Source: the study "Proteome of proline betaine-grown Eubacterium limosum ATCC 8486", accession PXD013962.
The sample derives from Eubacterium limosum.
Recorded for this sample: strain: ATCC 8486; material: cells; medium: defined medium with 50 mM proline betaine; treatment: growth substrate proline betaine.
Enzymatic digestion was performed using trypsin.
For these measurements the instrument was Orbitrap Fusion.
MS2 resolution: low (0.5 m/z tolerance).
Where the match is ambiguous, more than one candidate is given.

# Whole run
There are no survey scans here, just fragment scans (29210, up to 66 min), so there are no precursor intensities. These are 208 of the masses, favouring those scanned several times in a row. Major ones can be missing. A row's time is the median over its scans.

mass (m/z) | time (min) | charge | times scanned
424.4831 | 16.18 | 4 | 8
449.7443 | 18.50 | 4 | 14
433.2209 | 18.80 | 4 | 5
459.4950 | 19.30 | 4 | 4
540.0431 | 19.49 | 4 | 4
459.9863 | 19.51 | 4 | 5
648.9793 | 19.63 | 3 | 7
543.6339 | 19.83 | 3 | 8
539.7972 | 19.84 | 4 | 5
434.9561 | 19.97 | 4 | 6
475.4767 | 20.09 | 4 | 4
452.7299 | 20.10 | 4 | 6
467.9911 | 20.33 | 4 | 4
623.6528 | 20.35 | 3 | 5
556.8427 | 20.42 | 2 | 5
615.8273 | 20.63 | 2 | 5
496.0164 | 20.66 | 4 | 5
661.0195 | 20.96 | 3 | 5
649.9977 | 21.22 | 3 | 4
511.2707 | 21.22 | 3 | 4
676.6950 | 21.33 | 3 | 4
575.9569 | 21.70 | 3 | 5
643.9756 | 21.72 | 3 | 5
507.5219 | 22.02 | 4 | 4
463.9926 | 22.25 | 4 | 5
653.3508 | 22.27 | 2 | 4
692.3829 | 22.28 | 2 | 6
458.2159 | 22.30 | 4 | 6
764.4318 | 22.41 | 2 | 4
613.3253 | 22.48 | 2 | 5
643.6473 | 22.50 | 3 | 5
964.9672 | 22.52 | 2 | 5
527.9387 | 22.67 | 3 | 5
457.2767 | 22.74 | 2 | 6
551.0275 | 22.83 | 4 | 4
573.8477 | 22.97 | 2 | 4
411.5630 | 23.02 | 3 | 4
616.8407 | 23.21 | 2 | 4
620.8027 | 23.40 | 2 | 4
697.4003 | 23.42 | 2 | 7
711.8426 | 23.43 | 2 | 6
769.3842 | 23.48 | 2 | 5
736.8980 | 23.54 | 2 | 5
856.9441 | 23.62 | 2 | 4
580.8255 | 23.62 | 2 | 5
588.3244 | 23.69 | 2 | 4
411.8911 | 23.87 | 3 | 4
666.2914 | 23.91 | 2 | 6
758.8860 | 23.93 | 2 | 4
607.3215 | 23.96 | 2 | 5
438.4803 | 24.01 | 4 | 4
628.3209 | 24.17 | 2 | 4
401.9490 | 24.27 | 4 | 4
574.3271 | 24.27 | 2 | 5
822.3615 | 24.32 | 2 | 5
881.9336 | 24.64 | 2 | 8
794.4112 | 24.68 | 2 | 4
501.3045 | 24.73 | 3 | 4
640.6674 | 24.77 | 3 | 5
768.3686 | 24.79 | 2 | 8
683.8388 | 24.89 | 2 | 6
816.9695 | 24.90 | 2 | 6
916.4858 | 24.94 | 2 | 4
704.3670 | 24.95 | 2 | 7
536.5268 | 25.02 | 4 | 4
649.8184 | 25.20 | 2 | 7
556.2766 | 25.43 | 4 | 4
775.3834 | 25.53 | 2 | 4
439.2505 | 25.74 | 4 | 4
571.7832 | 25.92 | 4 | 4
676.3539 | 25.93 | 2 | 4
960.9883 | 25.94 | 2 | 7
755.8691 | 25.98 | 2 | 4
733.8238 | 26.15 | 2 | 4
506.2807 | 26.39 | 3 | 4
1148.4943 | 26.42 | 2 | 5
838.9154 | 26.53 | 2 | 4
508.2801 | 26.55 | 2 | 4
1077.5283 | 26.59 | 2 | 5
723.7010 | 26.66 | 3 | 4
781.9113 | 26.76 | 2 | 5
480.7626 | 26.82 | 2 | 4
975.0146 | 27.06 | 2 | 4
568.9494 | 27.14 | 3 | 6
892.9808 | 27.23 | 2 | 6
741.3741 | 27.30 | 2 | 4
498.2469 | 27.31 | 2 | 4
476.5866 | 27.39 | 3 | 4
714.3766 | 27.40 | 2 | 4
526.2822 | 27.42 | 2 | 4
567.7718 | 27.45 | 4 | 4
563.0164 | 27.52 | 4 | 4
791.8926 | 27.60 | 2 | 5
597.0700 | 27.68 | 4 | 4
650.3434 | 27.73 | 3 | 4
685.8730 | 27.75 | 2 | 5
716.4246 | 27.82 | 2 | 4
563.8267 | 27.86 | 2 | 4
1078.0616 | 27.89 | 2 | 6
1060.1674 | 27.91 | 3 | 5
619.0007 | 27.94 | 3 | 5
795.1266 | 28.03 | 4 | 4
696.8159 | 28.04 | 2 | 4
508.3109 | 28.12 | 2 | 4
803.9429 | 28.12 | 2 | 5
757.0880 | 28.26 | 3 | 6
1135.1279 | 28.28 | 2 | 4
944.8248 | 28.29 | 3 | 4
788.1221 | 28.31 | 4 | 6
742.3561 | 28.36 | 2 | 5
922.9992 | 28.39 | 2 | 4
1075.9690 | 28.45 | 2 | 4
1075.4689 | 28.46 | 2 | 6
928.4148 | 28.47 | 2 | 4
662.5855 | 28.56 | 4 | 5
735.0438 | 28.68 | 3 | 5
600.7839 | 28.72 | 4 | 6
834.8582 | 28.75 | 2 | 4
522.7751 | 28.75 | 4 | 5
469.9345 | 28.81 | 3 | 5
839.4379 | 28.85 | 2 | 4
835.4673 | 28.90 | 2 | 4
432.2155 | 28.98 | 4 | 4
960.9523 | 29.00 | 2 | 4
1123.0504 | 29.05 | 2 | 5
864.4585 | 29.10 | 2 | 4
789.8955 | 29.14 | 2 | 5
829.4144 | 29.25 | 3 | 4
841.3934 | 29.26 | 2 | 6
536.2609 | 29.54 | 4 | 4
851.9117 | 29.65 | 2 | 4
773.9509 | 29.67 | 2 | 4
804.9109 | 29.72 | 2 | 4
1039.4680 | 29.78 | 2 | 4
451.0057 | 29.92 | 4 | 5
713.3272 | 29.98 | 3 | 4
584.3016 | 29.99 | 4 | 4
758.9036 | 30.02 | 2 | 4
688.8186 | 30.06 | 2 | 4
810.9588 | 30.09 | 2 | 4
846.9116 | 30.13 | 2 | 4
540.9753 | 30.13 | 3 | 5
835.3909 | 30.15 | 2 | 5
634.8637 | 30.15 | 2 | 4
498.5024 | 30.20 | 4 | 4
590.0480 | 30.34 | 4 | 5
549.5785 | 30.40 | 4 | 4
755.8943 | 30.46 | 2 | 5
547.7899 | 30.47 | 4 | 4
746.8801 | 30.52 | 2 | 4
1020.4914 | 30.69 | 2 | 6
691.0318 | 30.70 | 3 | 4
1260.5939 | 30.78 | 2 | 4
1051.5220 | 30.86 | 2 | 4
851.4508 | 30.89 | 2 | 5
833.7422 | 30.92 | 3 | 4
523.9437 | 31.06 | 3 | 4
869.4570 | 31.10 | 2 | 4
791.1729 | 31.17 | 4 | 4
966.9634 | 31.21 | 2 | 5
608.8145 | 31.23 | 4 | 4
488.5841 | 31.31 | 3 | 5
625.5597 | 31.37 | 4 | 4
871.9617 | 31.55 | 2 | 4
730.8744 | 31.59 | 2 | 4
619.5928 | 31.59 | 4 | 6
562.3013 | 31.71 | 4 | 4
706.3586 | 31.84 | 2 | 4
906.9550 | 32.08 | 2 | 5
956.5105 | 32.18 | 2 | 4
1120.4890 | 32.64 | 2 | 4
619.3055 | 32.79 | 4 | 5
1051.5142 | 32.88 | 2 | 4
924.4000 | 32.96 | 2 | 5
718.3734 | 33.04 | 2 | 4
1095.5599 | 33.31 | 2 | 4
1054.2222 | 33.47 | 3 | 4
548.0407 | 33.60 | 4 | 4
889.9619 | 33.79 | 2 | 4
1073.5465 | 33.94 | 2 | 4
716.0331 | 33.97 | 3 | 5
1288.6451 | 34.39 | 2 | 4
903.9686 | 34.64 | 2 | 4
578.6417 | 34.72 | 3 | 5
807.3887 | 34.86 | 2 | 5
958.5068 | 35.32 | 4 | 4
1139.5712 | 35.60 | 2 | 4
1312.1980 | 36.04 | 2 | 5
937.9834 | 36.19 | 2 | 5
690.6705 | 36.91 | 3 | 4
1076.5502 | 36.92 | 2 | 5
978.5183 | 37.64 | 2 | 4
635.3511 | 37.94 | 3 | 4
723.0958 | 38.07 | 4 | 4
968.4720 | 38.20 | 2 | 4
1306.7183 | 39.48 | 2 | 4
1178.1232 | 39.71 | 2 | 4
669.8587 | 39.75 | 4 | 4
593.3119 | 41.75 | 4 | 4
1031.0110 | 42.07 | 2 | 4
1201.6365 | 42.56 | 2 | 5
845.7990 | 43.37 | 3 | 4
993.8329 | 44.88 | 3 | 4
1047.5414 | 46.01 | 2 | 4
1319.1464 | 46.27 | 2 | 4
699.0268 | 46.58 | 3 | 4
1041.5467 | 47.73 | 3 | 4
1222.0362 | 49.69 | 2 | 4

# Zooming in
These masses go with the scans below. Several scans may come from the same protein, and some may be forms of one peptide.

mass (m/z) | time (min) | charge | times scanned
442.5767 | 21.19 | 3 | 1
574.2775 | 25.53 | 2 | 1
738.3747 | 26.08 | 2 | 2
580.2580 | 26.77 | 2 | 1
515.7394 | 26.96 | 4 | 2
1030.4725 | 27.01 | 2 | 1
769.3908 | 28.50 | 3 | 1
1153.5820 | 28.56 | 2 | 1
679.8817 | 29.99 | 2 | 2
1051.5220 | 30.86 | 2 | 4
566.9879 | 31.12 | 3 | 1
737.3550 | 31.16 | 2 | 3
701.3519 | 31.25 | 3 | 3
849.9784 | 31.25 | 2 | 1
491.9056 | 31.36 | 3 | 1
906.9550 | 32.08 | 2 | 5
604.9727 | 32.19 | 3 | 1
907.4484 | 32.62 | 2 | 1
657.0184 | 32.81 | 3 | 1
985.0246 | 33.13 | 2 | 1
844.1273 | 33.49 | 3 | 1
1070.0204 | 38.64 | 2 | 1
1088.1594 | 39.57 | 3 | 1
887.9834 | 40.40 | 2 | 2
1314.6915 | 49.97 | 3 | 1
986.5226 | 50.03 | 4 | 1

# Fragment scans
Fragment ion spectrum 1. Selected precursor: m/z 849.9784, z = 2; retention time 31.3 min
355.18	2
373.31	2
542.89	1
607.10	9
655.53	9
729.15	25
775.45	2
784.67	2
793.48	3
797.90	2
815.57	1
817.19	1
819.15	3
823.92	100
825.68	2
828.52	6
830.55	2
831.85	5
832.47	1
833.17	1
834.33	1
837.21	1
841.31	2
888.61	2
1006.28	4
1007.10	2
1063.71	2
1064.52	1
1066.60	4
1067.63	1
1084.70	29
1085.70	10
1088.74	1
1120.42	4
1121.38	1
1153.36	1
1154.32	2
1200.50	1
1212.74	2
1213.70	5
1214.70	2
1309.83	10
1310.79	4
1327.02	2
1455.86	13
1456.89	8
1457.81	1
Annotated peaks: 373.31 [y3+], 1084.70 [y10+], 607.10 [y11++], 1309.83 [y12+], 655.53 [y12++], 1456.89 [y13+], 729.15 [y13++], 1213.70 [b11+], 1455.86 [b13+], 1066.60 [y10-H2O+], 1085.70 [y10+ iso1], 1214.70 [b11+ iso1], 1310.79 [y12+ iso1], 1457.81 [y13+ iso1]
Best candidate: IEFPKPVISMAIEPK
Match probability: 99%
Source protein: Elongation factor G (fusA, A0AAC9QUZ2)

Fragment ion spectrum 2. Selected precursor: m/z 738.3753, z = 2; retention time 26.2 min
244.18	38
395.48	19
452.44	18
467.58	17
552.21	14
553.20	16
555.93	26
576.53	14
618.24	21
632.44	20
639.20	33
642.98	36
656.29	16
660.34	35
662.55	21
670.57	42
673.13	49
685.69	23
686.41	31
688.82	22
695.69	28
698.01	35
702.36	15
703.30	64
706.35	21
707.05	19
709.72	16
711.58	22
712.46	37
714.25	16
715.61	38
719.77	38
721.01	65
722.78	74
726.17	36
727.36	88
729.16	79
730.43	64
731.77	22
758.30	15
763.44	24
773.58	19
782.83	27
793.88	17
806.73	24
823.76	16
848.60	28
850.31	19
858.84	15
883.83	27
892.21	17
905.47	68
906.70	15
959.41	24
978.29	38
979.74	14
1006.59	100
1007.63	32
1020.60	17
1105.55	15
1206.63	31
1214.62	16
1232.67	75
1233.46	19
Annotated peaks: 244.18 [y2+], 632.44 [y5+], 848.60 [y7+], 905.47 [y8+], 1006.59 [y9+], 1105.55 [y10+], 1206.63 [y11+], 1232.67 [b12+], 452.44 [b5-H2O+], 1214.62 [b12-H2O+], 729.16 [parent-H2O++], 1007.63 [y9+ iso1]
Best candidate: LGVTVTGDTLC(cam)DPK
Match probability: 99%
Source protein: Elongation factor G (fusA, A0AAC9QUZ2)

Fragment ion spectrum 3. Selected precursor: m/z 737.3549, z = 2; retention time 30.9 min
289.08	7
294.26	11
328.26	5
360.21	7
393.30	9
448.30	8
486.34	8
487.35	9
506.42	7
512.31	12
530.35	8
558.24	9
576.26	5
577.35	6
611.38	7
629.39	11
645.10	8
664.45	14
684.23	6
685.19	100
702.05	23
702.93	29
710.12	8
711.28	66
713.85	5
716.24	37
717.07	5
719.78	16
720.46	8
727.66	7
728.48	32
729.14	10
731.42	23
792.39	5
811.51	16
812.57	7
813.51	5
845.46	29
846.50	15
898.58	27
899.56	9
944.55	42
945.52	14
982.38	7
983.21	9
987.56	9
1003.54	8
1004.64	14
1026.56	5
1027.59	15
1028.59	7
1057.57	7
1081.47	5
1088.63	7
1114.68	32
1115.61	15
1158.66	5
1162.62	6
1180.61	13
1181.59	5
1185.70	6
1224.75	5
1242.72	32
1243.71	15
Annotated peaks: 294.26 [y2+], 393.30 [y3+], 506.42 [y4+], 577.35 [y5+], 664.45 [y6+], 811.51 [y7+], 898.58 [y8+], 1027.59 [y9+], 1114.68 [y10+], 1185.70 [y11+], 1242.72 [y12+], 702.05 [y13++], 289.08 [b3+], 360.21 [b4+], 576.26 [b6+], 1081.47 [b11+], 1180.61 [b12+], 1224.75 [y12-H2O+], 558.24 [b6-H2O+], 792.39 [b8-H2O+], 1162.62 [b12-H2O+], 728.48 [parent-H2O++], 812.57 [y7+ iso1], 899.56 [y8+ iso1], 1028.59 [y9+ iso1], 1115.61 [y10+ iso1], 1181.59 [b12+ iso1], 1243.71 [y12+ iso1]
Best candidate: AC(cam)GASESFSALVFK
Match probability: 99%
Source protein: Elongation factor G (fusA, A0AAC9QUZ2)

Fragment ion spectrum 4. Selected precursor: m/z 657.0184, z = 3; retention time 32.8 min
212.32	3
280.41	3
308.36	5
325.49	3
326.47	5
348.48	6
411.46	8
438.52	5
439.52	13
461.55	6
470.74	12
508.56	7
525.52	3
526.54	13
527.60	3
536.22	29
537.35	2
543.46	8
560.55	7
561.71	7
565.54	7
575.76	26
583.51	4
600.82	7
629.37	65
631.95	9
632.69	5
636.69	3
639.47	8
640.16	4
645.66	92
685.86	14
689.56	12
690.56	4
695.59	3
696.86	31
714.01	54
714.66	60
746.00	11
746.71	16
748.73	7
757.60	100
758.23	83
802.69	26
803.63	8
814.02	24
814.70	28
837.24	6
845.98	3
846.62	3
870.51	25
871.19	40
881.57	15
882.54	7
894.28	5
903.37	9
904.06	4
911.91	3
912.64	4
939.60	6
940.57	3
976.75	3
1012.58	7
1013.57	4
Annotated peaks: 689.56 [y6+], 939.60 [y8+], 536.22 [y9++], 685.86 [y12++], 714.01 [y13++], 757.60 [y14++], 814.02 [y15++], 870.51 [y16++], 881.57 [b9-H2O+], 631.95 [b12-H2O++], 746.00 [b14-H2O++], 575.76 [b11-NH3++ or b11-H2O++], 802.69 [b15-H2O++ or y7+], 903.37 [b17-H2O++ or b17-NH3++], 690.56 [y6+ iso1], 882.54 [b9-H2O+ iso1], 940.57 [y8+ iso1]
Best candidate: QTLLSGLGEMHLEVISNK
Match probability: 99%
Source protein: Elongation factor G (fusA, A0AAC9QUZ2)

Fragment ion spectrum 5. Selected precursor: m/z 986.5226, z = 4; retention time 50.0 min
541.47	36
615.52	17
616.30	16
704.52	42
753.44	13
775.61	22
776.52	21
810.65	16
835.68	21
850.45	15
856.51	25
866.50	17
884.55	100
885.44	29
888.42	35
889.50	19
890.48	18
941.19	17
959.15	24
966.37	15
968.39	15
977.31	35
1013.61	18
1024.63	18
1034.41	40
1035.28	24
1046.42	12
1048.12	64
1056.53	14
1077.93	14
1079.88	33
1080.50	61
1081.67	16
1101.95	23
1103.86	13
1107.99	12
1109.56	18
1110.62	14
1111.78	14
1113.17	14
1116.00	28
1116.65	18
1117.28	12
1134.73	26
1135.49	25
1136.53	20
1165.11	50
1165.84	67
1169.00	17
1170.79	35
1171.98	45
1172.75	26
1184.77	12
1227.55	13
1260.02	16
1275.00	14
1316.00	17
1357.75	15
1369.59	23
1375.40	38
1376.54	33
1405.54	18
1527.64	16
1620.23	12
Annotated peaks: 541.47 [y5+], 704.52 [y6+], 775.61 [y7+], 888.42 [y8+], 1116.00 [y20++], 1165.11 [y21++], 884.55 [b9+], 1080.50 [b11+], 977.31 [b19++], 1034.41 [b20++], 1227.55 [b24++], 1405.54 [b27++], 1527.64 [b29++], 1357.75 [y12-H2O+], 753.44 [b8-H2O+], 866.50 [b9-H2O+], 856.51 [a9+ or b17++], 885.44 [b9+ iso1], 889.50 [y8+ iso1], 1081.67 [b11+ iso1]
Best candidate: TGVLDGDLIPVLC(cam)TSAVQNIGVETLENMIIAYLPSPK at M+2
Match probability: 80%
Source protein: Elongation factor G (fusA, A0AAC9QUZ2), if the peptide is right

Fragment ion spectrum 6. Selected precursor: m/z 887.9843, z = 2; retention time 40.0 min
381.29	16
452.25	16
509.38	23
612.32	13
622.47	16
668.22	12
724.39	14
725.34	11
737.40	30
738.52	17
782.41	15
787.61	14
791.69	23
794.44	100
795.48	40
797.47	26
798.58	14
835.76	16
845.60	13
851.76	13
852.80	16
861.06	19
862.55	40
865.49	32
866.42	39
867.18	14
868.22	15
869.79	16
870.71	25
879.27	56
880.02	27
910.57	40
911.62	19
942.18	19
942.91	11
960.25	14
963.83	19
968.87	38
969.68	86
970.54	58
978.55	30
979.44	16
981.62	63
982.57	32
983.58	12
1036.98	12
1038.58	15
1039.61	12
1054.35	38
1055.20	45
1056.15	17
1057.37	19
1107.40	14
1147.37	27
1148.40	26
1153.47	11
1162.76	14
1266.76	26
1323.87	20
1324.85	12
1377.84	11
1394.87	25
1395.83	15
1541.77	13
Annotated peaks: 381.29 [y3+], 452.25 [y4+], 509.38 [y5+], 622.47 [y6+], 737.40 [y7+], 794.44 [y8+], 865.49 [y9+], 978.55 [y10+], 1162.76 [y12+], 797.47 [b7+], 910.57 [b8+], 981.62 [b9+], 1038.58 [b10+], 1266.76 [b12+], 1323.87 [b13+], 1394.87 [b14+], 1541.77 [b15+], 1377.84 [b14-NH3+], 879.27 [parent-H2O++], 738.52 [y7+ iso1], 795.48 [y8+ iso1], 798.58 [b7+ iso1], 911.62 [b8+ iso1], 979.44 [y10+ iso1], 982.57 [b9+ iso1], 1039.61 [b10+ iso1], 1324.85 [b13+ iso1], 1395.83 [b14+ iso1]
Best candidate: QIEIEALLAGDIGAFSK
Match probability: 99%
Source protein: Elongation factor G (fusA, A0AAC9QUZ2)

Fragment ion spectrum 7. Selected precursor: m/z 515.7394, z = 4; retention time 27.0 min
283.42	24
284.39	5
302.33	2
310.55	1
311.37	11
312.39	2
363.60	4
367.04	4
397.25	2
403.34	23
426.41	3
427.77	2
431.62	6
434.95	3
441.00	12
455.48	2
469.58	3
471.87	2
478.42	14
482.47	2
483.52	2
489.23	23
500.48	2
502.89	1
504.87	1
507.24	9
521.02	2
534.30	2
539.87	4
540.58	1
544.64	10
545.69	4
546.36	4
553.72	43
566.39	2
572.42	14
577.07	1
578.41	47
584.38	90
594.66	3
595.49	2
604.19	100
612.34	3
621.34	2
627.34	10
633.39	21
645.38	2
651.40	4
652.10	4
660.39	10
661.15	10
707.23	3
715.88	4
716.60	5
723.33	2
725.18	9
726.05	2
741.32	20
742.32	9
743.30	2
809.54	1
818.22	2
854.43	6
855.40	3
Annotated peaks: 489.23 [y8++], 553.72 [y9++], 604.19 [y10++], 660.39 [y11++], 441.00 [y11+++], 725.18 [y12++], 584.38 [y15+++], 633.39 [y16+++], 311.37 [b2+], 426.41 [b3+], 612.34 [b5+], 741.32 [b6+], 854.43 [b7+], 478.42 [b8++], 723.33 [b6-H2O+], 742.32 [b6+ iso1], 855.40 [b7+ iso1]
Best candidate: YFDGEELTEDEIHHGIR
Match probability: 99%
Source protein: Elongation factor G (fusA, A0AAC9QUZ2)

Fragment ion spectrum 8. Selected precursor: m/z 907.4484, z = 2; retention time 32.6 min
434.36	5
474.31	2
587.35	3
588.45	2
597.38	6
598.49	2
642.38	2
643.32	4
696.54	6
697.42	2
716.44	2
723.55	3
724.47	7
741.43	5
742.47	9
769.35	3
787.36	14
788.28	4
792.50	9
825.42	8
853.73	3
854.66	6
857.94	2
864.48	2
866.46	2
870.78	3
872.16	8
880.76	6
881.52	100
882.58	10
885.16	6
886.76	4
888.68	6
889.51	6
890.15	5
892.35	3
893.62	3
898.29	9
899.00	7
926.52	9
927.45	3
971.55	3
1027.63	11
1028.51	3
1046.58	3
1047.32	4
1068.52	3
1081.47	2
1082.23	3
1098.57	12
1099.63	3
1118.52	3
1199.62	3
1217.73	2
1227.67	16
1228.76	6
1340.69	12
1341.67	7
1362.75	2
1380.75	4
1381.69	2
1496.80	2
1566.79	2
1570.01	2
Annotated peaks: 434.36 [y4+], 597.38 [y5+], 696.54 [y6+], 825.42 [y7+], 926.52 [y8+], 1027.63 [y9+], 1098.57 [y10+], 1227.67 [y11+], 1340.69 [y12+], 1496.80 [y14+], 792.50 [y15++], 857.94 [y16++], 474.31 [b5+], 587.35 [b6+], 716.44 [b7+], 787.36 [b8+], 1118.52 [b11+], 1217.73 [b12+], 1380.75 [b13+], 971.55 [b10-H2O+], 1199.62 [b12-H2O+], 1362.75 [b13-H2O+], 898.29 [parent-H2O++], 598.49 [y5+ iso1], 697.42 [y6+ iso1], 788.28 [b8+ iso1], 927.45 [y8+ iso1], 1028.51 [y9+ iso1], 1099.63 [y10+ iso1], 1228.76 [y11+ iso1], 1341.67 [y12+ iso1], 1381.69 [b13+ iso1]
Best candidate: VMSGVLEATTEVYN(deam)ATK
Match probability: 95%
Source protein: Elongation factor G (fusA, A0AAC9QUZ2)

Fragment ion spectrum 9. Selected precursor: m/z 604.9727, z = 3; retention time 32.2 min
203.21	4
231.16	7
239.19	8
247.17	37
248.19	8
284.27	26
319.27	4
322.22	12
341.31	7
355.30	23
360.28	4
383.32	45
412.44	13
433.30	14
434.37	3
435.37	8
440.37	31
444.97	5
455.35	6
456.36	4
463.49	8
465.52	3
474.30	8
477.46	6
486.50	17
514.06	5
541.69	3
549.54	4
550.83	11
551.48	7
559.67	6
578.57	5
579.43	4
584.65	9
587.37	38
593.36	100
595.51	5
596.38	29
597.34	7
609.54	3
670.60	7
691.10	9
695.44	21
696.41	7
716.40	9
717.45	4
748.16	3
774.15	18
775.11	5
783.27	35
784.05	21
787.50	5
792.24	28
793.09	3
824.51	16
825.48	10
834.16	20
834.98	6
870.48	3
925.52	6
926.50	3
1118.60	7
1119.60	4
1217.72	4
Relative to scan 8, this peptide measures about 0.99 Da lighter. Shared peaks include that scan's b5+, b6+, b7+, b8+, b11+, b12+ and y15++.
Annotated peaks: 248.19 [y2+], 319.27 [y3+], 433.30 [y4+], 596.38 [y5+], 695.44 [y6+], 824.51 [y7+], 925.52 [y8+], 463.49 [y8++], 514.06 [y9++], 549.54 [y10++], 670.60 [y12++], 792.24 [y15++], 474.30 [b5+], 587.37 [b6+], 716.40 [b7+], 787.50 [b8+], 444.97 [b9++], 1118.60 [b11+], 1217.72 [b12+], 609.54 [b12++], 691.10 [b13++], 783.27 [b15++], 834.16 [b16++], 870.48 [b9-H2O+], 486.50 [b10-H2O++], 550.83 [b11-H2O++], 203.21 [a2+], 434.37 [y4+ iso1], 597.34 [y5+ iso1], 696.41 [y6+ iso1], 717.45 [b7+ iso1], 825.48 [y7+ iso1], 926.50 [y8+ iso1], 1119.60 [b11+ iso1]
Best candidate: VMSGVLEATTEVYNATK
Match probability: 99%
Source protein: Elongation factor G (fusA, A0AAC9QUZ2)

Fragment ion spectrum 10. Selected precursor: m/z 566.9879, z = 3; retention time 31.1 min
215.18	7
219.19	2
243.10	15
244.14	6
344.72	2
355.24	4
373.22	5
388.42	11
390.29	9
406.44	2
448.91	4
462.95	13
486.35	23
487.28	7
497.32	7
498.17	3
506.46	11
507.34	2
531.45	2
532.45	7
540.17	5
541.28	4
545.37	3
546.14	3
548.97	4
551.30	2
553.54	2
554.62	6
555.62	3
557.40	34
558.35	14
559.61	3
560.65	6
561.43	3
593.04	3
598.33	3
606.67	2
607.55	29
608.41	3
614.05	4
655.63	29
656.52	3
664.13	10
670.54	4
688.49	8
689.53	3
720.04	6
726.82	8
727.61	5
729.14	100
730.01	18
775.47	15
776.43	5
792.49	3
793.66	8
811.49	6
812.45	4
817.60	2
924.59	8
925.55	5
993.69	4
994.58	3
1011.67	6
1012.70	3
The same neutral mass as scan 1, in a different charge state and at about the same time. Shared peaks include scan 1's y3+, y12++ and y13++.
Annotated peaks: 373.22 [y3+], 486.35 [y4+], 557.40 [y5+], 688.49 [y6+], 775.47 [y7+], 388.42 [y7++], 655.63 [y12++], 729.14 [y13++], 793.66 [y14++], 243.10 [b2+], 390.29 [b3+], 811.49 [b7+], 406.44 [b7++], 924.59 [b8+], 462.95 [b8++], 1011.67 [b9+], 506.46 [b9++], 607.55 [b11++], 664.13 [b12++], 355.24 [y3-H2O+], 215.18 [a2+], 558.35 [y5+ iso1], 689.53 [y6+ iso1], 776.43 [y7+ iso1], 812.45 [b7+ iso1], 925.55 [b8+ iso1], 1012.70 [b9+ iso1]
Best candidate: IEFPKPVISMAIEPK
Match probability: 99%
Source protein: Elongation factor G (fusA, A0AAC9QUZ2)

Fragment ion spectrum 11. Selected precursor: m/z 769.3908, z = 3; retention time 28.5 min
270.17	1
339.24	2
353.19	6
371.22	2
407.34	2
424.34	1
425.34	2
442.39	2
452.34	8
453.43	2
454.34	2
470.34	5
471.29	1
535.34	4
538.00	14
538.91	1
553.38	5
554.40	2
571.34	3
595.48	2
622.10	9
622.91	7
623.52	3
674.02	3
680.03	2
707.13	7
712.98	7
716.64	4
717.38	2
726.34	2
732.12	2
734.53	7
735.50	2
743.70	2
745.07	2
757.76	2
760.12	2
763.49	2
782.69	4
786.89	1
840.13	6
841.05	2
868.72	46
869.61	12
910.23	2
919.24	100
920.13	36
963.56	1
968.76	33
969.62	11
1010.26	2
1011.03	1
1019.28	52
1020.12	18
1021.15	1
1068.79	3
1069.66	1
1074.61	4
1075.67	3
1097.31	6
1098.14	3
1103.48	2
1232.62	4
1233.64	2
Annotated peaks: 734.53 [y6+], 1074.61 [y9+], 538.00 [y9++], 782.69 [y13++], 840.13 [y14++], 868.72 [y15++], 919.24 [y16++], 968.76 [y17++], 1019.28 [y18++], 1068.79 [y19++], 1097.31 [y20++], 371.22 [b4+], 470.34 [b5+], 571.34 [b6+], 1232.62 [b12+], 717.38 [y6-NH3+], 353.19 [b4-H2O+], 452.34 [b5-H2O+], 553.38 [b6-H2O+], 453.43 [b5-H2O+ iso1], 471.29 [b5+ iso1], 554.40 [b6-H2O+ iso1], 735.50 [y6+ iso1], 1075.67 [y9+ iso1], 1233.64 [b12+ iso1]
Best candidate: LGVTVTGDTLC(cam)DPKDPIVYDK
Match probability: 99%
Source protein: Elongation factor G (fusA, A0AAC9QUZ2)

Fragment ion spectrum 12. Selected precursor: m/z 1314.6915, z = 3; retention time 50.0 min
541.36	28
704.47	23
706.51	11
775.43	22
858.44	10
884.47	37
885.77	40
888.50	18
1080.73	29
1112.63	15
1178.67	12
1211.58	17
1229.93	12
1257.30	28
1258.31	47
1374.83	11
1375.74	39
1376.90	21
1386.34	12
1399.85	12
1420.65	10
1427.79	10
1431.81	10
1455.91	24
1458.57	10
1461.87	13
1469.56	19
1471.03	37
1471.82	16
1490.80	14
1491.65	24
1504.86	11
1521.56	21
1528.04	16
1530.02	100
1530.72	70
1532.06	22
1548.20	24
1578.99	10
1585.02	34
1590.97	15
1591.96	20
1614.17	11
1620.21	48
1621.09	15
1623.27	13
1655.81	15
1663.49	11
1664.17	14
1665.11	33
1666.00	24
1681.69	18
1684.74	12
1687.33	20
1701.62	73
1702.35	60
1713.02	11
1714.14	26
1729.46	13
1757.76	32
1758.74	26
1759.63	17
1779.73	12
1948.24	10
Annotated peaks: 541.36 [y5+], 704.47 [y6+], 775.43 [y7+], 888.50 [y8+], 1375.74 [y12+], 1431.81 [y26++], 1530.02 [y28++], 884.47 [b9+], 1080.73 [b11+], 1112.63 [b22++], 1471.03 [b28++], 1528.04 [b29++], 1620.21 [b31++], 1701.62 [b32++], 1757.76 [b33++], 1376.90 [y12+ iso1]
Best candidate: TGVLDGDLIPVLC(cam)TSAVQN(deam)IGVETLENMIIAYLPSPK
Match probability: 35%
Not ruled out: TGVLDGDLIPVLC(cam)TSAVQ(deam)NIGVETLENMIIAYLPSPK (confidence 10%); TGVLDGDLIPVLC(cam)TSAVQNIGVETLEN(deam)MIIAYLPSPK (confidence 5%)
Source protein: Elongation factor G (fusA, A0AAC9QUZ2), if the peptide is right

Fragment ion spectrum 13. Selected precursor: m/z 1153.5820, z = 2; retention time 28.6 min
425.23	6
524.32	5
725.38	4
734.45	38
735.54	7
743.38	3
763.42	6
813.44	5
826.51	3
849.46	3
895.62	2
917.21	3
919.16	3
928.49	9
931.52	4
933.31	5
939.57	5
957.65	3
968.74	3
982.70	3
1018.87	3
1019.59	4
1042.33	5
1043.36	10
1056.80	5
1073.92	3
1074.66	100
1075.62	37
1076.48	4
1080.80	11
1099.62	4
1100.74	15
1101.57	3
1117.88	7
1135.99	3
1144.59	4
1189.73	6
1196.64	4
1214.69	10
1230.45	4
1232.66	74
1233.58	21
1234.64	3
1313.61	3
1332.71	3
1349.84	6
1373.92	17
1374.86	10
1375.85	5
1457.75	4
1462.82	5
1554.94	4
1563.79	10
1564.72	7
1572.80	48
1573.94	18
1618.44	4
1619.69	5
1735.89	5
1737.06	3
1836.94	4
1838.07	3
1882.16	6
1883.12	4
The same neutral mass as scan 11, in a different charge state and at about the same time. Shared peaks include scan 11's b12+, y6+, y9+, y16++ and y17++.
Annotated peaks: 425.23 [y3+], 524.32 [y4+], 734.45 [y6+], 849.46 [y7+], 1074.66 [y9+], 1189.73 [y10+], 1349.84 [y11+], 1462.82 [y12+], 1563.79 [y13+], 1735.89 [y15+], 1836.94 [y16+], 919.16 [y16++], 968.74 [y17++], 743.38 [b8+], 957.65 [b10+], 1232.66 [b12+], 1457.75 [b14+], 1572.80 [b15+], 1882.16 [b18+], 1080.80 [b20++], 1332.71 [y11-NH3+], 725.38 [b8-H2O+], 826.51 [b9-H2O+], 939.57 [b10-H2O+], 1099.62 [b11-H2O+], 1214.69 [b12-H2O+], 1554.94 [b15-H2O+], 735.54 [y6+ iso1], 1075.62 [y9+ iso1], 1233.58 [b12+ iso1], 1564.72 [y13+ iso1], 1573.94 [b15+ iso1], 1737.06 [y15+ iso1], 1838.07 [y16+ iso1], 1883.12 [b18+ iso1]
Best candidate: LGVTVTGDTLC(cam)DPKDPIVYDK
Match probability: 99%
Source protein: Elongation factor G (fusA, A0AAC9QUZ2)

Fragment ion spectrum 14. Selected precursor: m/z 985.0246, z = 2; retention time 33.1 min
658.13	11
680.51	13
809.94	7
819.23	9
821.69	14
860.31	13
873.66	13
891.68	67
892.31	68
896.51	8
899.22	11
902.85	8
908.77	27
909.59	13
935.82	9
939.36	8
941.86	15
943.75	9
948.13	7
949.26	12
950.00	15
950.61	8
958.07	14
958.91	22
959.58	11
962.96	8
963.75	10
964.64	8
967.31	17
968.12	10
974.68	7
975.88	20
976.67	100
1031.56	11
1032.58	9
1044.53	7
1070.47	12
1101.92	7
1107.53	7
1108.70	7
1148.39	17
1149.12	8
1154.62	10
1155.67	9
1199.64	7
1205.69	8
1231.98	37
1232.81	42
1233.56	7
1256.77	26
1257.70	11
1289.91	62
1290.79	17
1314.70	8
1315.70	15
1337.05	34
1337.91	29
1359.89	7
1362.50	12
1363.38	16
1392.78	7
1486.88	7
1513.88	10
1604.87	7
Annotated peaks: 939.36 [y8+], 1070.47 [y9+], 1199.64 [y10+], 1256.77 [y11+], 1513.88 [y14+], 1392.78 [b13-NH3+], 1604.87 [b15-NH3+], 975.88 [parent-H2O++], 1257.70 [y11+ iso1]
Best candidate: QTLLSGLGEMHLEVISNK
Match probability: 90%
Source protein: Elongation factor G (fusA, A0AAC9QUZ2)

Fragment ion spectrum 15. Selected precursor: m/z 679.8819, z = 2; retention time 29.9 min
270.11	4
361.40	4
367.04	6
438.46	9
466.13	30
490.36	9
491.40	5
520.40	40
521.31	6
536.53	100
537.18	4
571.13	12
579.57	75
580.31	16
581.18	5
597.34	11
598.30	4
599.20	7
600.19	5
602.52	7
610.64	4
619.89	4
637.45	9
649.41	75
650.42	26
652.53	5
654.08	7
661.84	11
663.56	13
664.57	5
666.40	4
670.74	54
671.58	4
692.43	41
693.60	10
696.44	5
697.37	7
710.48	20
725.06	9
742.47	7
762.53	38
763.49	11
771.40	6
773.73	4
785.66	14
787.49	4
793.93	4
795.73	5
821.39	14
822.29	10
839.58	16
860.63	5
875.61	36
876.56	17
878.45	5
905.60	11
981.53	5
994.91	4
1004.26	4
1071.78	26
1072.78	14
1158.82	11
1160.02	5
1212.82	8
Annotated peaks: 520.40 [y4+], 649.41 [y5+], 762.53 [y6+], 875.61 [y7+], 438.46 [y7++], 1071.78 [y9+], 536.53 [y9++], 1158.82 [y10+], 597.34 [b6+], 710.48 [b7+], 839.58 [b8+], 571.13 [y10-H2O++], 270.11 [b3-H2O+], 692.43 [b7-H2O+], 670.74 [parent-H2O++], 521.31 [y4+ iso1], 598.30 [b6+ iso1], 650.42 [y5+ iso1], 693.60 [b7-H2O+ iso1], 763.49 [y6+ iso1], 876.56 [y7+ iso1], 1072.78 [y9+ iso1], 1160.02 [y10+ iso1]
Best candidate: EASPVLLEPIYK
Match probability: 99%
Source protein: Elongation factor G (fusA, A0AAC9QUZ2)

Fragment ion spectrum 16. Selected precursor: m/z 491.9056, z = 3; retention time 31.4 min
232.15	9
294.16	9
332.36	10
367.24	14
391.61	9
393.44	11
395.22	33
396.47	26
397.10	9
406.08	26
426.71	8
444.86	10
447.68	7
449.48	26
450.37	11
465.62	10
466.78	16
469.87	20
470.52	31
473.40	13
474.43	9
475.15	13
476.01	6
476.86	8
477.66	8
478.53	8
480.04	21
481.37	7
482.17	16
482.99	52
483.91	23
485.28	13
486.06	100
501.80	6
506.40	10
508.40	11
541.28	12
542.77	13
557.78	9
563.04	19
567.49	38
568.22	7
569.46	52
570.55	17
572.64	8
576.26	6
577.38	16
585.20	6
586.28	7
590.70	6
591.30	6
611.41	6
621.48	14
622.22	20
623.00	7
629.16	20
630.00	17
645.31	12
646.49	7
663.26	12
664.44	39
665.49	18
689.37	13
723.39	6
The same neutral mass as scan 3, in a different charge state and at about the same time. Shared peaks include that scan's b6+, y2+, y3+, y4+, y5+ and y6+.
Annotated peaks: 294.16 [y2+], 393.44 [y3+], 506.40 [y4+], 577.38 [y5+], 664.44 [y6+], 557.78 [y10++], 232.15 [b2+], 576.26 [b6+], 663.26 [b7+], 332.36 [b7++], 541.28 [b11++], 486.06 [parent-H2O+++], 665.49 [y6+ iso1]
Best candidate: AC(cam)GASESFSALVFK
Match probability: 99%
Source protein: Elongation factor G (fusA, A0AAC9QUZ2)

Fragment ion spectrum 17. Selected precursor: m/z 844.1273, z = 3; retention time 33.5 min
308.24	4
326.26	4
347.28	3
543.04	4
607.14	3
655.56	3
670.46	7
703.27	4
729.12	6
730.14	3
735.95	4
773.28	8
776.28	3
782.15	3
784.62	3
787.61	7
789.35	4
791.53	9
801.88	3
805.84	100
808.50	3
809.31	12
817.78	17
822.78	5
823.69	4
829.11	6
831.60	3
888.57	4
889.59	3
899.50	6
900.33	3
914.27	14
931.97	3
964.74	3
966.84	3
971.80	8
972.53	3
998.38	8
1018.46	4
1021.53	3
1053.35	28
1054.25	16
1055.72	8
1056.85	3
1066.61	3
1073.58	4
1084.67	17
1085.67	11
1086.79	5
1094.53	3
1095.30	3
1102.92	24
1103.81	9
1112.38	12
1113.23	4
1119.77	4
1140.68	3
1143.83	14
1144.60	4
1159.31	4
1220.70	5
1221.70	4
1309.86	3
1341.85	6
Annotated peaks: 888.57 [y8+], 1084.67 [y10+], 607.14 [y11++], 1309.86 [y12+], 655.56 [y12++], 729.12 [y13++], 914.27 [y16++], 971.80 [y17++], 1053.35 [y18++], 1102.92 [y19++], 1159.31 [y20++], 805.84 [y21+++], 326.26 [b3+], 703.27 [b6+], 831.60 [b7+], 1073.58 [b9+], 1220.70 [b10+], 1143.83 [b20++], 670.46 [y6-H2O+], 1066.61 [y10-H2O+], 308.24 [b3-H2O+], 1055.72 [b9-H2O+], 889.59 [y8+ iso1], 1056.85 [b9-H2O+ iso1], 1085.67 [y10+ iso1], 1221.70 [b10+ iso1]
Best candidate: DPIVYDKIEFPKPVISMAIEPK at M+1
Match probability: 99%
Source protein: Elongation factor G (fusA, A0AAC9QUZ2)

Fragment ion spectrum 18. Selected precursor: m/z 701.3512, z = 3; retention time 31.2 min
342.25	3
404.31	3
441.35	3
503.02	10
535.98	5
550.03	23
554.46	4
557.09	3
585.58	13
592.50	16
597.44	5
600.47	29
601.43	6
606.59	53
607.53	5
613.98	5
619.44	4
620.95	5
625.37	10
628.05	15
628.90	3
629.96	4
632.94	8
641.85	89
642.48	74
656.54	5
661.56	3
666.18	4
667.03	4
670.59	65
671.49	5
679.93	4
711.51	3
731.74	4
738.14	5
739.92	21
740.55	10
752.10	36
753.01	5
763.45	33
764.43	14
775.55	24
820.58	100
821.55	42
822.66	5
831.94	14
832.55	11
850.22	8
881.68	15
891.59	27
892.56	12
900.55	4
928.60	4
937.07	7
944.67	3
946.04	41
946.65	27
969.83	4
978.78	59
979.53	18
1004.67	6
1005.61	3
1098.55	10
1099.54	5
Annotated peaks: 404.31 [y4+], 600.47 [y6+], 763.45 [y7+], 820.58 [y8+], 891.59 [y9+], 1004.67 [y10+], 503.02 [y10++], 1098.55 [b10+], 550.03 [b10++], 606.59 [b11++], 641.85 [b12++], 670.59 [b13++], 752.10 [b14++], 850.22 [b16++], 900.55 [b17++], 978.78 [b19++], 601.43 [y6+ iso1], 764.43 [y7+ iso1], 821.55 [y8+ iso1], 892.56 [y9+ iso1], 1005.61 [y10+ iso1], 1099.54 [b10+ iso1]
Best candidate: GLHDC(cam)MVEGVLAGYPVTGVK
Match probability: 99%
Source protein: Elongation factor G (fusA, A0AAC9QUZ2)

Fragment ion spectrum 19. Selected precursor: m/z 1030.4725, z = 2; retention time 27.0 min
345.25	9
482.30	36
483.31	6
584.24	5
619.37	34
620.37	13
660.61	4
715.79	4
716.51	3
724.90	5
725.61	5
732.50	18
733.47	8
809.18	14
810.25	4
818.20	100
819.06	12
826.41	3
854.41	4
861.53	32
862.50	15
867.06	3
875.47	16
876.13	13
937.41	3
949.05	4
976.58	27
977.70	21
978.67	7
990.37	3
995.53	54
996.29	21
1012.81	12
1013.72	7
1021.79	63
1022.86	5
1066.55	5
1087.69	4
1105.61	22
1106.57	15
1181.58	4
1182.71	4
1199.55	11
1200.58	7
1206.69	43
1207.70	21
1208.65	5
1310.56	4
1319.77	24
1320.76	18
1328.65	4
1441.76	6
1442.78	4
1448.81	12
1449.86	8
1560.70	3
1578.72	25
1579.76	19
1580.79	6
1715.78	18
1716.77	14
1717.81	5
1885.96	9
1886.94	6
The same neutral mass as scan 7, in a different charge state and at about the same time. Recurring here: scan 7's b7+, y11++ and y12++.
Annotated peaks: 345.25 [y3+], 482.30 [y4+], 619.37 [y5+], 732.50 [y6+], 861.53 [y7+], 976.58 [y8+], 1105.61 [y9+], 1206.69 [y10+], 1319.77 [y11+], 660.61 [y11++], 1448.81 [y12+], 724.90 [y12++], 818.20 [y14++], 875.47 [y15++], 949.05 [y16++], 854.41 [b7+], 1199.55 [b10+], 1328.65 [b11+], 1441.76 [b12+], 1578.72 [b13+], 1715.78 [b14+], 1885.96 [b16+], 1087.69 [y9-H2O+], 809.18 [y14-H2O++], 937.41 [b8-H2O+], 1066.55 [b9-H2O+], 1181.58 [b10-H2O+], 1310.56 [b11-H2O+], 584.24 [a5+], 826.41 [a7+], 1021.79 [parent-H2O++], 620.37 [y5+ iso1], 733.47 [y6+ iso1], 862.50 [y7+ iso1], 977.70 [y8+ iso1], 1106.57 [y9+ iso1], 1200.58 [b10+ iso1], 1207.70 [y10+ iso1], 1320.76 [y11+ iso1], 1442.78 [b12+ iso1], 1449.86 [y12+ iso1], 1579.76 [b13+ iso1], 1716.77 [b14+ iso1], 1886.94 [b16+ iso1]
Best candidate: YFDGEELTEDEIHHGIR
Match probability: 99%
Source protein: Elongation factor G (fusA, A0AAC9QUZ2)

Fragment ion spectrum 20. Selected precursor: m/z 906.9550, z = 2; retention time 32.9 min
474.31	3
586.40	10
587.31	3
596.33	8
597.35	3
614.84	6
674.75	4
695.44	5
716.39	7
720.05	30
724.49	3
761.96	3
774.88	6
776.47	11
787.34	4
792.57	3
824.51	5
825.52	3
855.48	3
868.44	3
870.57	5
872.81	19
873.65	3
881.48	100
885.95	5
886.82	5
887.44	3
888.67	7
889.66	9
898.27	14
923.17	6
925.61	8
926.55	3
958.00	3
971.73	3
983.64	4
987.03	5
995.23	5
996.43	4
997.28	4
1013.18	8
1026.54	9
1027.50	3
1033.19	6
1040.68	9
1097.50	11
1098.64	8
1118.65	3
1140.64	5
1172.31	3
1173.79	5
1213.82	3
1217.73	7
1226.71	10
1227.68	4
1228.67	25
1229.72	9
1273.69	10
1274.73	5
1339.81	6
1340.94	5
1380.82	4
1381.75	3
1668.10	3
The same neutral mass as scan 9, in a different charge state. Recurring here: scan 9's b7+, b8+, b11+, b12+, y5+, y6+, y7+ and y8+.
Annotated peaks: 596.33 [y5+], 695.44 [y6+], 824.51 [y7+], 925.61 [y8+], 1026.54 [y9+], 1097.50 [y10+], 1226.71 [y11+], 1339.81 [y12+], 720.05 [y13++], 474.31 [b5+], 716.39 [b7+], 787.34 [b8+], 888.67 [b9+], 1118.65 [b11+], 1217.73 [b12+], 1380.82 [b13+], 870.57 [b9-H2O+], 971.73 [b10-H2O+], 898.27 [parent-H2O++], 597.35 [y5+ iso1], 825.52 [y7+ iso1], 926.55 [y8+ iso1], 1027.50 [y9+ iso1], 1098.64 [y10+ iso1], 1227.68 [y11+ iso1], 1340.94 [y12+ iso1], 1381.75 [b13+ iso1]
Best candidate: VMSGVLEATTEVYNATK
Match probability: 99%
Source protein: Elongation factor G (fusA, A0AAC9QUZ2)

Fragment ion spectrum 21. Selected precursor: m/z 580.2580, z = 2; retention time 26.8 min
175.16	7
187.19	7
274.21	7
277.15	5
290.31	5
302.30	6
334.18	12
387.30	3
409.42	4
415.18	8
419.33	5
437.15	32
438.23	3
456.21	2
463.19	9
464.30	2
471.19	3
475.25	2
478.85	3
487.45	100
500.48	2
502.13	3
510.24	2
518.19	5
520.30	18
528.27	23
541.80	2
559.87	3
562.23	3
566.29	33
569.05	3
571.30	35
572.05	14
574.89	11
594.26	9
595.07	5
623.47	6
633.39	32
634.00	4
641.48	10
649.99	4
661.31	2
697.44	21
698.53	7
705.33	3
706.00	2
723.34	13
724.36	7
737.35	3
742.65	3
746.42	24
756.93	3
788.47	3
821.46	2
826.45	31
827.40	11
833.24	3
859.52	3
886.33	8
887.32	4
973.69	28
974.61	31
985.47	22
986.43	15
Annotated peaks: 175.16 [y1+], 274.21 [y2+], 437.15 [y3+], 566.29 [y4+], 697.44 [y5+], 826.45 [y6+], 487.45 [y7++], 187.19 [b2+], 334.18 [b3+], 463.19 [b4+], 594.26 [b5+], 723.34 [b6+], 886.33 [b7+], 985.47 [b8+], 419.33 [y3-H2O+], 705.33 [b6-H2O+], 571.30 [parent-H2O++], 572.05 [parent-NH3++], 438.23 [y3+ iso1], 464.30 [b4+ iso1], 595.07 [b5+ iso1], 698.53 [y5+ iso1], 724.36 [b6+ iso1], 827.40 [y6+ iso1], 887.32 [b7+ iso1], 986.43 [b8+ iso1]
Best candidate: GEFEMEYVR
Match probability: 99%
Source protein: Elongation factor G (fusA, A0AAC9QUZ2)

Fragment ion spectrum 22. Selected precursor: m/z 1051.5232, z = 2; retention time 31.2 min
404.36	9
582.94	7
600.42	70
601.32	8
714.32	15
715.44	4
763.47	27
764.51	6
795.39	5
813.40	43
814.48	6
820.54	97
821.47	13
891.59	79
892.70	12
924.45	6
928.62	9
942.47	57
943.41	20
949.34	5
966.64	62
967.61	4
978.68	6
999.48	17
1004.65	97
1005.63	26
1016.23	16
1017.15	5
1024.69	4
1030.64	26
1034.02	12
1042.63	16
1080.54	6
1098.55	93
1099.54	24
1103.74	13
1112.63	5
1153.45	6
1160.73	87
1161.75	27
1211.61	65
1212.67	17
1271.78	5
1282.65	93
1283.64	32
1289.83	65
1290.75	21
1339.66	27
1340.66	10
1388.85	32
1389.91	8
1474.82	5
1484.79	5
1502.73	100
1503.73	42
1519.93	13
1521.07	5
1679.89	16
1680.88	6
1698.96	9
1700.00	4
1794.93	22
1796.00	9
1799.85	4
The same neutral mass as scan 18, at another charge and at about the same time. Shared peaks include scan 18's b10+, b19++, y4+, y6+, y7+, y8+, y9+ and y10+.
Annotated peaks: 404.36 [y4+], 600.42 [y6+], 763.47 [y7+], 820.54 [y8+], 891.59 [y9+], 1004.65 [y10+], 1103.74 [y11+], 1160.73 [y12+], 1289.83 [y13+], 1388.85 [y14+], 1519.93 [y15+], 1679.89 [y16+], 1794.93 [y17+], 966.64 [y18++], 714.32 [b6+], 813.40 [b7+], 942.47 [b8+], 999.48 [b9+], 1098.55 [b10+], 1211.61 [b11+], 1282.65 [b12+], 1339.66 [b13+], 1502.73 [b14+], 1698.96 [b16+], 1799.85 [b17+], 978.68 [b19++], 1271.78 [y13-H2O+], 795.39 [b7-H2O+], 924.45 [b8-H2O+], 1080.54 [b10-H2O+], 1484.79 [b14-H2O+], 1474.82 [a14+], 1042.63 [parent-H2O++], 601.32 [y6+ iso1], 715.44 [b6+ iso1], 764.51 [y7+ iso1], 814.48 [b7+ iso1], 821.47 [y8+ iso1], 892.70 [y9+ iso1], 943.41 [b8+ iso1], 1005.63 [y10+ iso1], 1099.54 [b10+ iso1], 1161.75 [y12+ iso1], 1212.67 [b11+ iso1], 1283.64 [b12+ iso1], 1290.75 [y13+ iso1], 1340.66 [b13+ iso1], 1389.91 [y14+ iso1], 1503.73 [b14+ iso1], 1521.07 [y15+ iso1], 1700.00 [b16+ iso1], 1796.00 [y17+ iso1]
Best candidate: GLHDC(cam)MVEGVLAGYPVTGVK
Match probability: 99%
Source protein: Elongation factor G (fusA, A0AAC9QUZ2)

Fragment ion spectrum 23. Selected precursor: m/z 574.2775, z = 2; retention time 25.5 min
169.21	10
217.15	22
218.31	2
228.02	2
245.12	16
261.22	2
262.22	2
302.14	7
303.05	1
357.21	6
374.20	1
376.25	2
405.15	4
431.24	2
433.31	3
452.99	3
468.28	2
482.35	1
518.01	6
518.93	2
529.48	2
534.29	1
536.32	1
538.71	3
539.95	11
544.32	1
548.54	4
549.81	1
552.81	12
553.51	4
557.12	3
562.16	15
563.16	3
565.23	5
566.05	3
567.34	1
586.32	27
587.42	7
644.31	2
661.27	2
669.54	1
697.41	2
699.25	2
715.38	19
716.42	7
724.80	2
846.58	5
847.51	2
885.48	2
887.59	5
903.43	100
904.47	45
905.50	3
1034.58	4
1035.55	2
Annotated peaks: 261.22 [y3+], 586.32 [y6+], 715.38 [y7+], 846.58 [y8+], 903.43 [y9+], 1034.58 [y10+], 518.01 [y10++], 245.12 [b2+], 302.14 [b3+], 433.31 [b4+], 562.16 [b5+], 887.59 [b8+], 697.41 [y7-H2O+], 885.48 [y9-H2O+], 217.15 [a2+], 405.15 [a4+], 565.23 [parent-H2O++], 563.16 [b5+ iso1], 587.42 [y6+ iso1], 716.42 [y7+ iso1], 847.51 [y8+ iso1], 904.47 [y9+ iso1], 1035.55 [y10+ iso1]
Best candidate: IMGMEPIDGGK
Match probability: 99%
Source protein: Elongation factor G (fusA, A0AAC9QUZ2)

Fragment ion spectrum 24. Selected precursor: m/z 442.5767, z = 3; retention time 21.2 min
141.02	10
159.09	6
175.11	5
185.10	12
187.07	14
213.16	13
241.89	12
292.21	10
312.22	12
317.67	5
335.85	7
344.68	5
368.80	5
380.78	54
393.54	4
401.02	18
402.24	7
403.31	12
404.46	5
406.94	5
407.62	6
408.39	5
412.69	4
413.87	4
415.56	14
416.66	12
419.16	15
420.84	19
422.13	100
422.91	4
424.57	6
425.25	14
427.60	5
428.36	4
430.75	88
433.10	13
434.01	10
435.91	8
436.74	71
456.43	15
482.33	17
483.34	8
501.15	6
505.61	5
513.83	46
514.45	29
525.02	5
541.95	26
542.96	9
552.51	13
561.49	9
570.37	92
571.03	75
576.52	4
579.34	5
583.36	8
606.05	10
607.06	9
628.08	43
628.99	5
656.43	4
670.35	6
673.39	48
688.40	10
Annotated peaks: 175.11 [y1+], 312.22 [y2+], 425.25 [y3+], 213.16 [y3++], 482.33 [y4+], 241.89 [y4++], 583.36 [y5+], 292.21 [y5++], 670.35 [y6+], 335.85 [y6++], 456.43 [y8++], 513.83 [y9++], 570.37 [y10++], 380.78 [y10+++], 628.08 [y11++], 187.07 [b2+], 656.43 [b6+], 576.52 [b11++], 561.49 [y10-H2O++], 159.09 [a2+], 436.74 [parent-H2O+++], 483.34 [y4+ iso1]
Best candidate: ADIDKLSTGLHR
Match probability: 99%
Source protein: Elongation factor G (fusA, A0AAC9QUZ2)

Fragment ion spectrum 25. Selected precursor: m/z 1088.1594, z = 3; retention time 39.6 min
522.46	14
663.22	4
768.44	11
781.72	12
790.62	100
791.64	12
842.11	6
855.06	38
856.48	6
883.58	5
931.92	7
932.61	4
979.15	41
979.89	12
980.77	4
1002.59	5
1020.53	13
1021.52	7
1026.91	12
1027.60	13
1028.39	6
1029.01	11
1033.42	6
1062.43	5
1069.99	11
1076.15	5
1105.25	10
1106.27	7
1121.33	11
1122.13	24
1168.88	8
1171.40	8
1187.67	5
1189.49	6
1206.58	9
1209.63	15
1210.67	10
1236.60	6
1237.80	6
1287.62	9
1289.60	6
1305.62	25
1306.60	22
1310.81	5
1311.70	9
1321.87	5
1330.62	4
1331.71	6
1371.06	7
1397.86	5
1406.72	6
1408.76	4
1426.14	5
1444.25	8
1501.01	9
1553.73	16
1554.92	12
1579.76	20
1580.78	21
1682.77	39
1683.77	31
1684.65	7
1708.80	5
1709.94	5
Annotated peaks: 522.46 [y4+], 768.44 [y6+], 883.58 [y7+], 1209.63 [y10+], 1579.76 [y14+], 790.62 [y14++], 1708.80 [y15+], 855.06 [y15++], 979.15 [y17++], 1121.33 [y19++], 1330.62 [y23++], 1020.53 [b11+], 1206.58 [b12+], 1305.62 [b13+], 1406.72 [b14+], 1553.73 [b15+], 1682.77 [b16+], 842.11 [b16++], 1026.91 [b20++], 1444.25 [b27++], 1501.01 [b28++], 1189.49 [b12-NH3+], 1287.62 [b13-H2O+], 1021.52 [b11+ iso1], 1210.67 [y10+ iso1], 1306.60 [b13+ iso1], 1554.92 [b15+ iso1], 1580.78 [y14+ iso1], 1683.77 [b16+ iso1], 1709.94 [y15+ iso1]
Best candidate: QSGGSGQFGDVWVTFEPGDTPNDDFVFIDK at M+1
Match probability: 90%
Source protein: Elongation factor G (fusA, A0AAC9QUZ2)

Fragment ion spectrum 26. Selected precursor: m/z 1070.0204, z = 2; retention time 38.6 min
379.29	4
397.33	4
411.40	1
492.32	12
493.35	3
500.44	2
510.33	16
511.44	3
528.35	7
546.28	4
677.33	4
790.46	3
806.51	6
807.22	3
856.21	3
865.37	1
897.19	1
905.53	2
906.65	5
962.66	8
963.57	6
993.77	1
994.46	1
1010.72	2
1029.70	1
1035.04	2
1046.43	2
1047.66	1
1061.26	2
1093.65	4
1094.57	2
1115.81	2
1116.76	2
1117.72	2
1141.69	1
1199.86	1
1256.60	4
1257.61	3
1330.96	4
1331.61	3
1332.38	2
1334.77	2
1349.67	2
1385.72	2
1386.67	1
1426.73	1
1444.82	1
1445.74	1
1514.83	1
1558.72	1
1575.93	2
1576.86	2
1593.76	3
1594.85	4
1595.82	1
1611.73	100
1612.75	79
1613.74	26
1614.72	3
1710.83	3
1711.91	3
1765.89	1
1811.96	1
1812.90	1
Annotated peaks: 546.28 [y5+], 677.33 [y6+], 790.46 [y7+], 962.66 [y9+], 1093.65 [y10+], 1256.60 [y11+], 1385.72 [y12+], 1611.73 [y14+], 806.51 [y14++], 1710.83 [y15+], 906.65 [y16++], 528.35 [b5+], 1349.67 [b12+], 510.33 [b5-H2O+], 1331.61 [b12-H2O+], 511.44 [b5-H2O+ iso1], 963.57 [y9+ iso1], 1094.57 [y10+ iso1], 1257.61 [y11+ iso1], 1386.67 [y12+ iso1], 1612.75 [y14+ iso1], 1711.91 [y15+ iso1]
Best candidate: LTITVPEEYMGDIMGDLNK
Match probability: 99%
Source protein: Elongation factor G (fusA, A0AAC9QUZ2)

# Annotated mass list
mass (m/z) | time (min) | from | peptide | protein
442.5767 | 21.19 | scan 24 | ADIDKLSTGLHR | fusA
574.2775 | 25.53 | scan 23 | IMGMEPIDGGK | fusA
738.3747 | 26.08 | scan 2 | LGVTVTGDTLC(cam)DPK | fusA
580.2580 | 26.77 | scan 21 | GEFEMEYVR | fusA
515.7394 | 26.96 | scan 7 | YFDGEELTEDEIHHGIR | fusA
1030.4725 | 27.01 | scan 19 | YFDGEELTEDEIHHGIR | fusA
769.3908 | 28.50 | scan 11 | LGVTVTGDTLC(cam)DPKDPIVYDK | fusA
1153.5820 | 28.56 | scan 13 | LGVTVTGDTLC(cam)DPKDPIVYDK | fusA
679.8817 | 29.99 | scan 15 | EASPVLLEPIYK | fusA
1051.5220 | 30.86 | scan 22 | GLHDC(cam)MVEGVLAGYPVTGVK | fusA
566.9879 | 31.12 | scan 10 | IEFPKPVISMAIEPK | fusA
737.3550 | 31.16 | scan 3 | AC(cam)GASESFSALVFK | fusA
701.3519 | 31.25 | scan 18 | GLHDC(cam)MVEGVLAGYPVTGVK | fusA
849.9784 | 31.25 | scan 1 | IEFPKPVISMAIEPK | fusA
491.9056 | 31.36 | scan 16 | AC(cam)GASESFSALVFK | fusA
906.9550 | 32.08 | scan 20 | VMSGVLEATTEVYNATK | fusA
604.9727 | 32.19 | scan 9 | VMSGVLEATTEVYNATK | fusA
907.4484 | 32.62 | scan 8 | VMSGVLEATTEVYN(deam)ATK | fusA
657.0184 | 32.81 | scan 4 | QTLLSGLGEMHLEVISNK | fusA
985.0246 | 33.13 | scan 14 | QTLLSGLGEMHLEVISNK | fusA
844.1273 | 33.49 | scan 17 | DPIVYDKIEFPKPVISMAIEPK at M+1 | fusA
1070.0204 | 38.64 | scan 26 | LTITVPEEYMGDIMGDLNK | fusA
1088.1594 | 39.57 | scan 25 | QSGGSGQFGDVWVTFEPGDTPNDDFVFIDK at M+1 | fusA
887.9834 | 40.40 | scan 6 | QIEIEALLAGDIGAFSK | fusA
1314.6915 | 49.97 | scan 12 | TGVLDGDLIPVLC(cam)TSAVQN(deam)IGVETLENMIIAYLPSPK (only a guess) | fusA, if the peptide is right
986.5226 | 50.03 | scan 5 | TGVLDGDLIPVLC(cam)TSAVQNIGVETLENMIIAYLPSPK at M+2 (uncertain) | fusA, if the peptide is right

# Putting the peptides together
- Scans 1, 2, 3, 4, 6, 7, 8, 9, 10, 11, 13, 14, 15, 16, 17, 18, 19, 20, 21, 22, 23, 24, 25 and 26: 16 peptides of Elongation factor G (fusA, A0AAC9QUZ2). These scans cover residues 225-241, 297-310, 325-341, 358-410, 413-424, 442-459, 494-523, 540-559, 591-621, 626-636 and 663-671 of its 694 residues. Scans 5 and 12 may belong here too.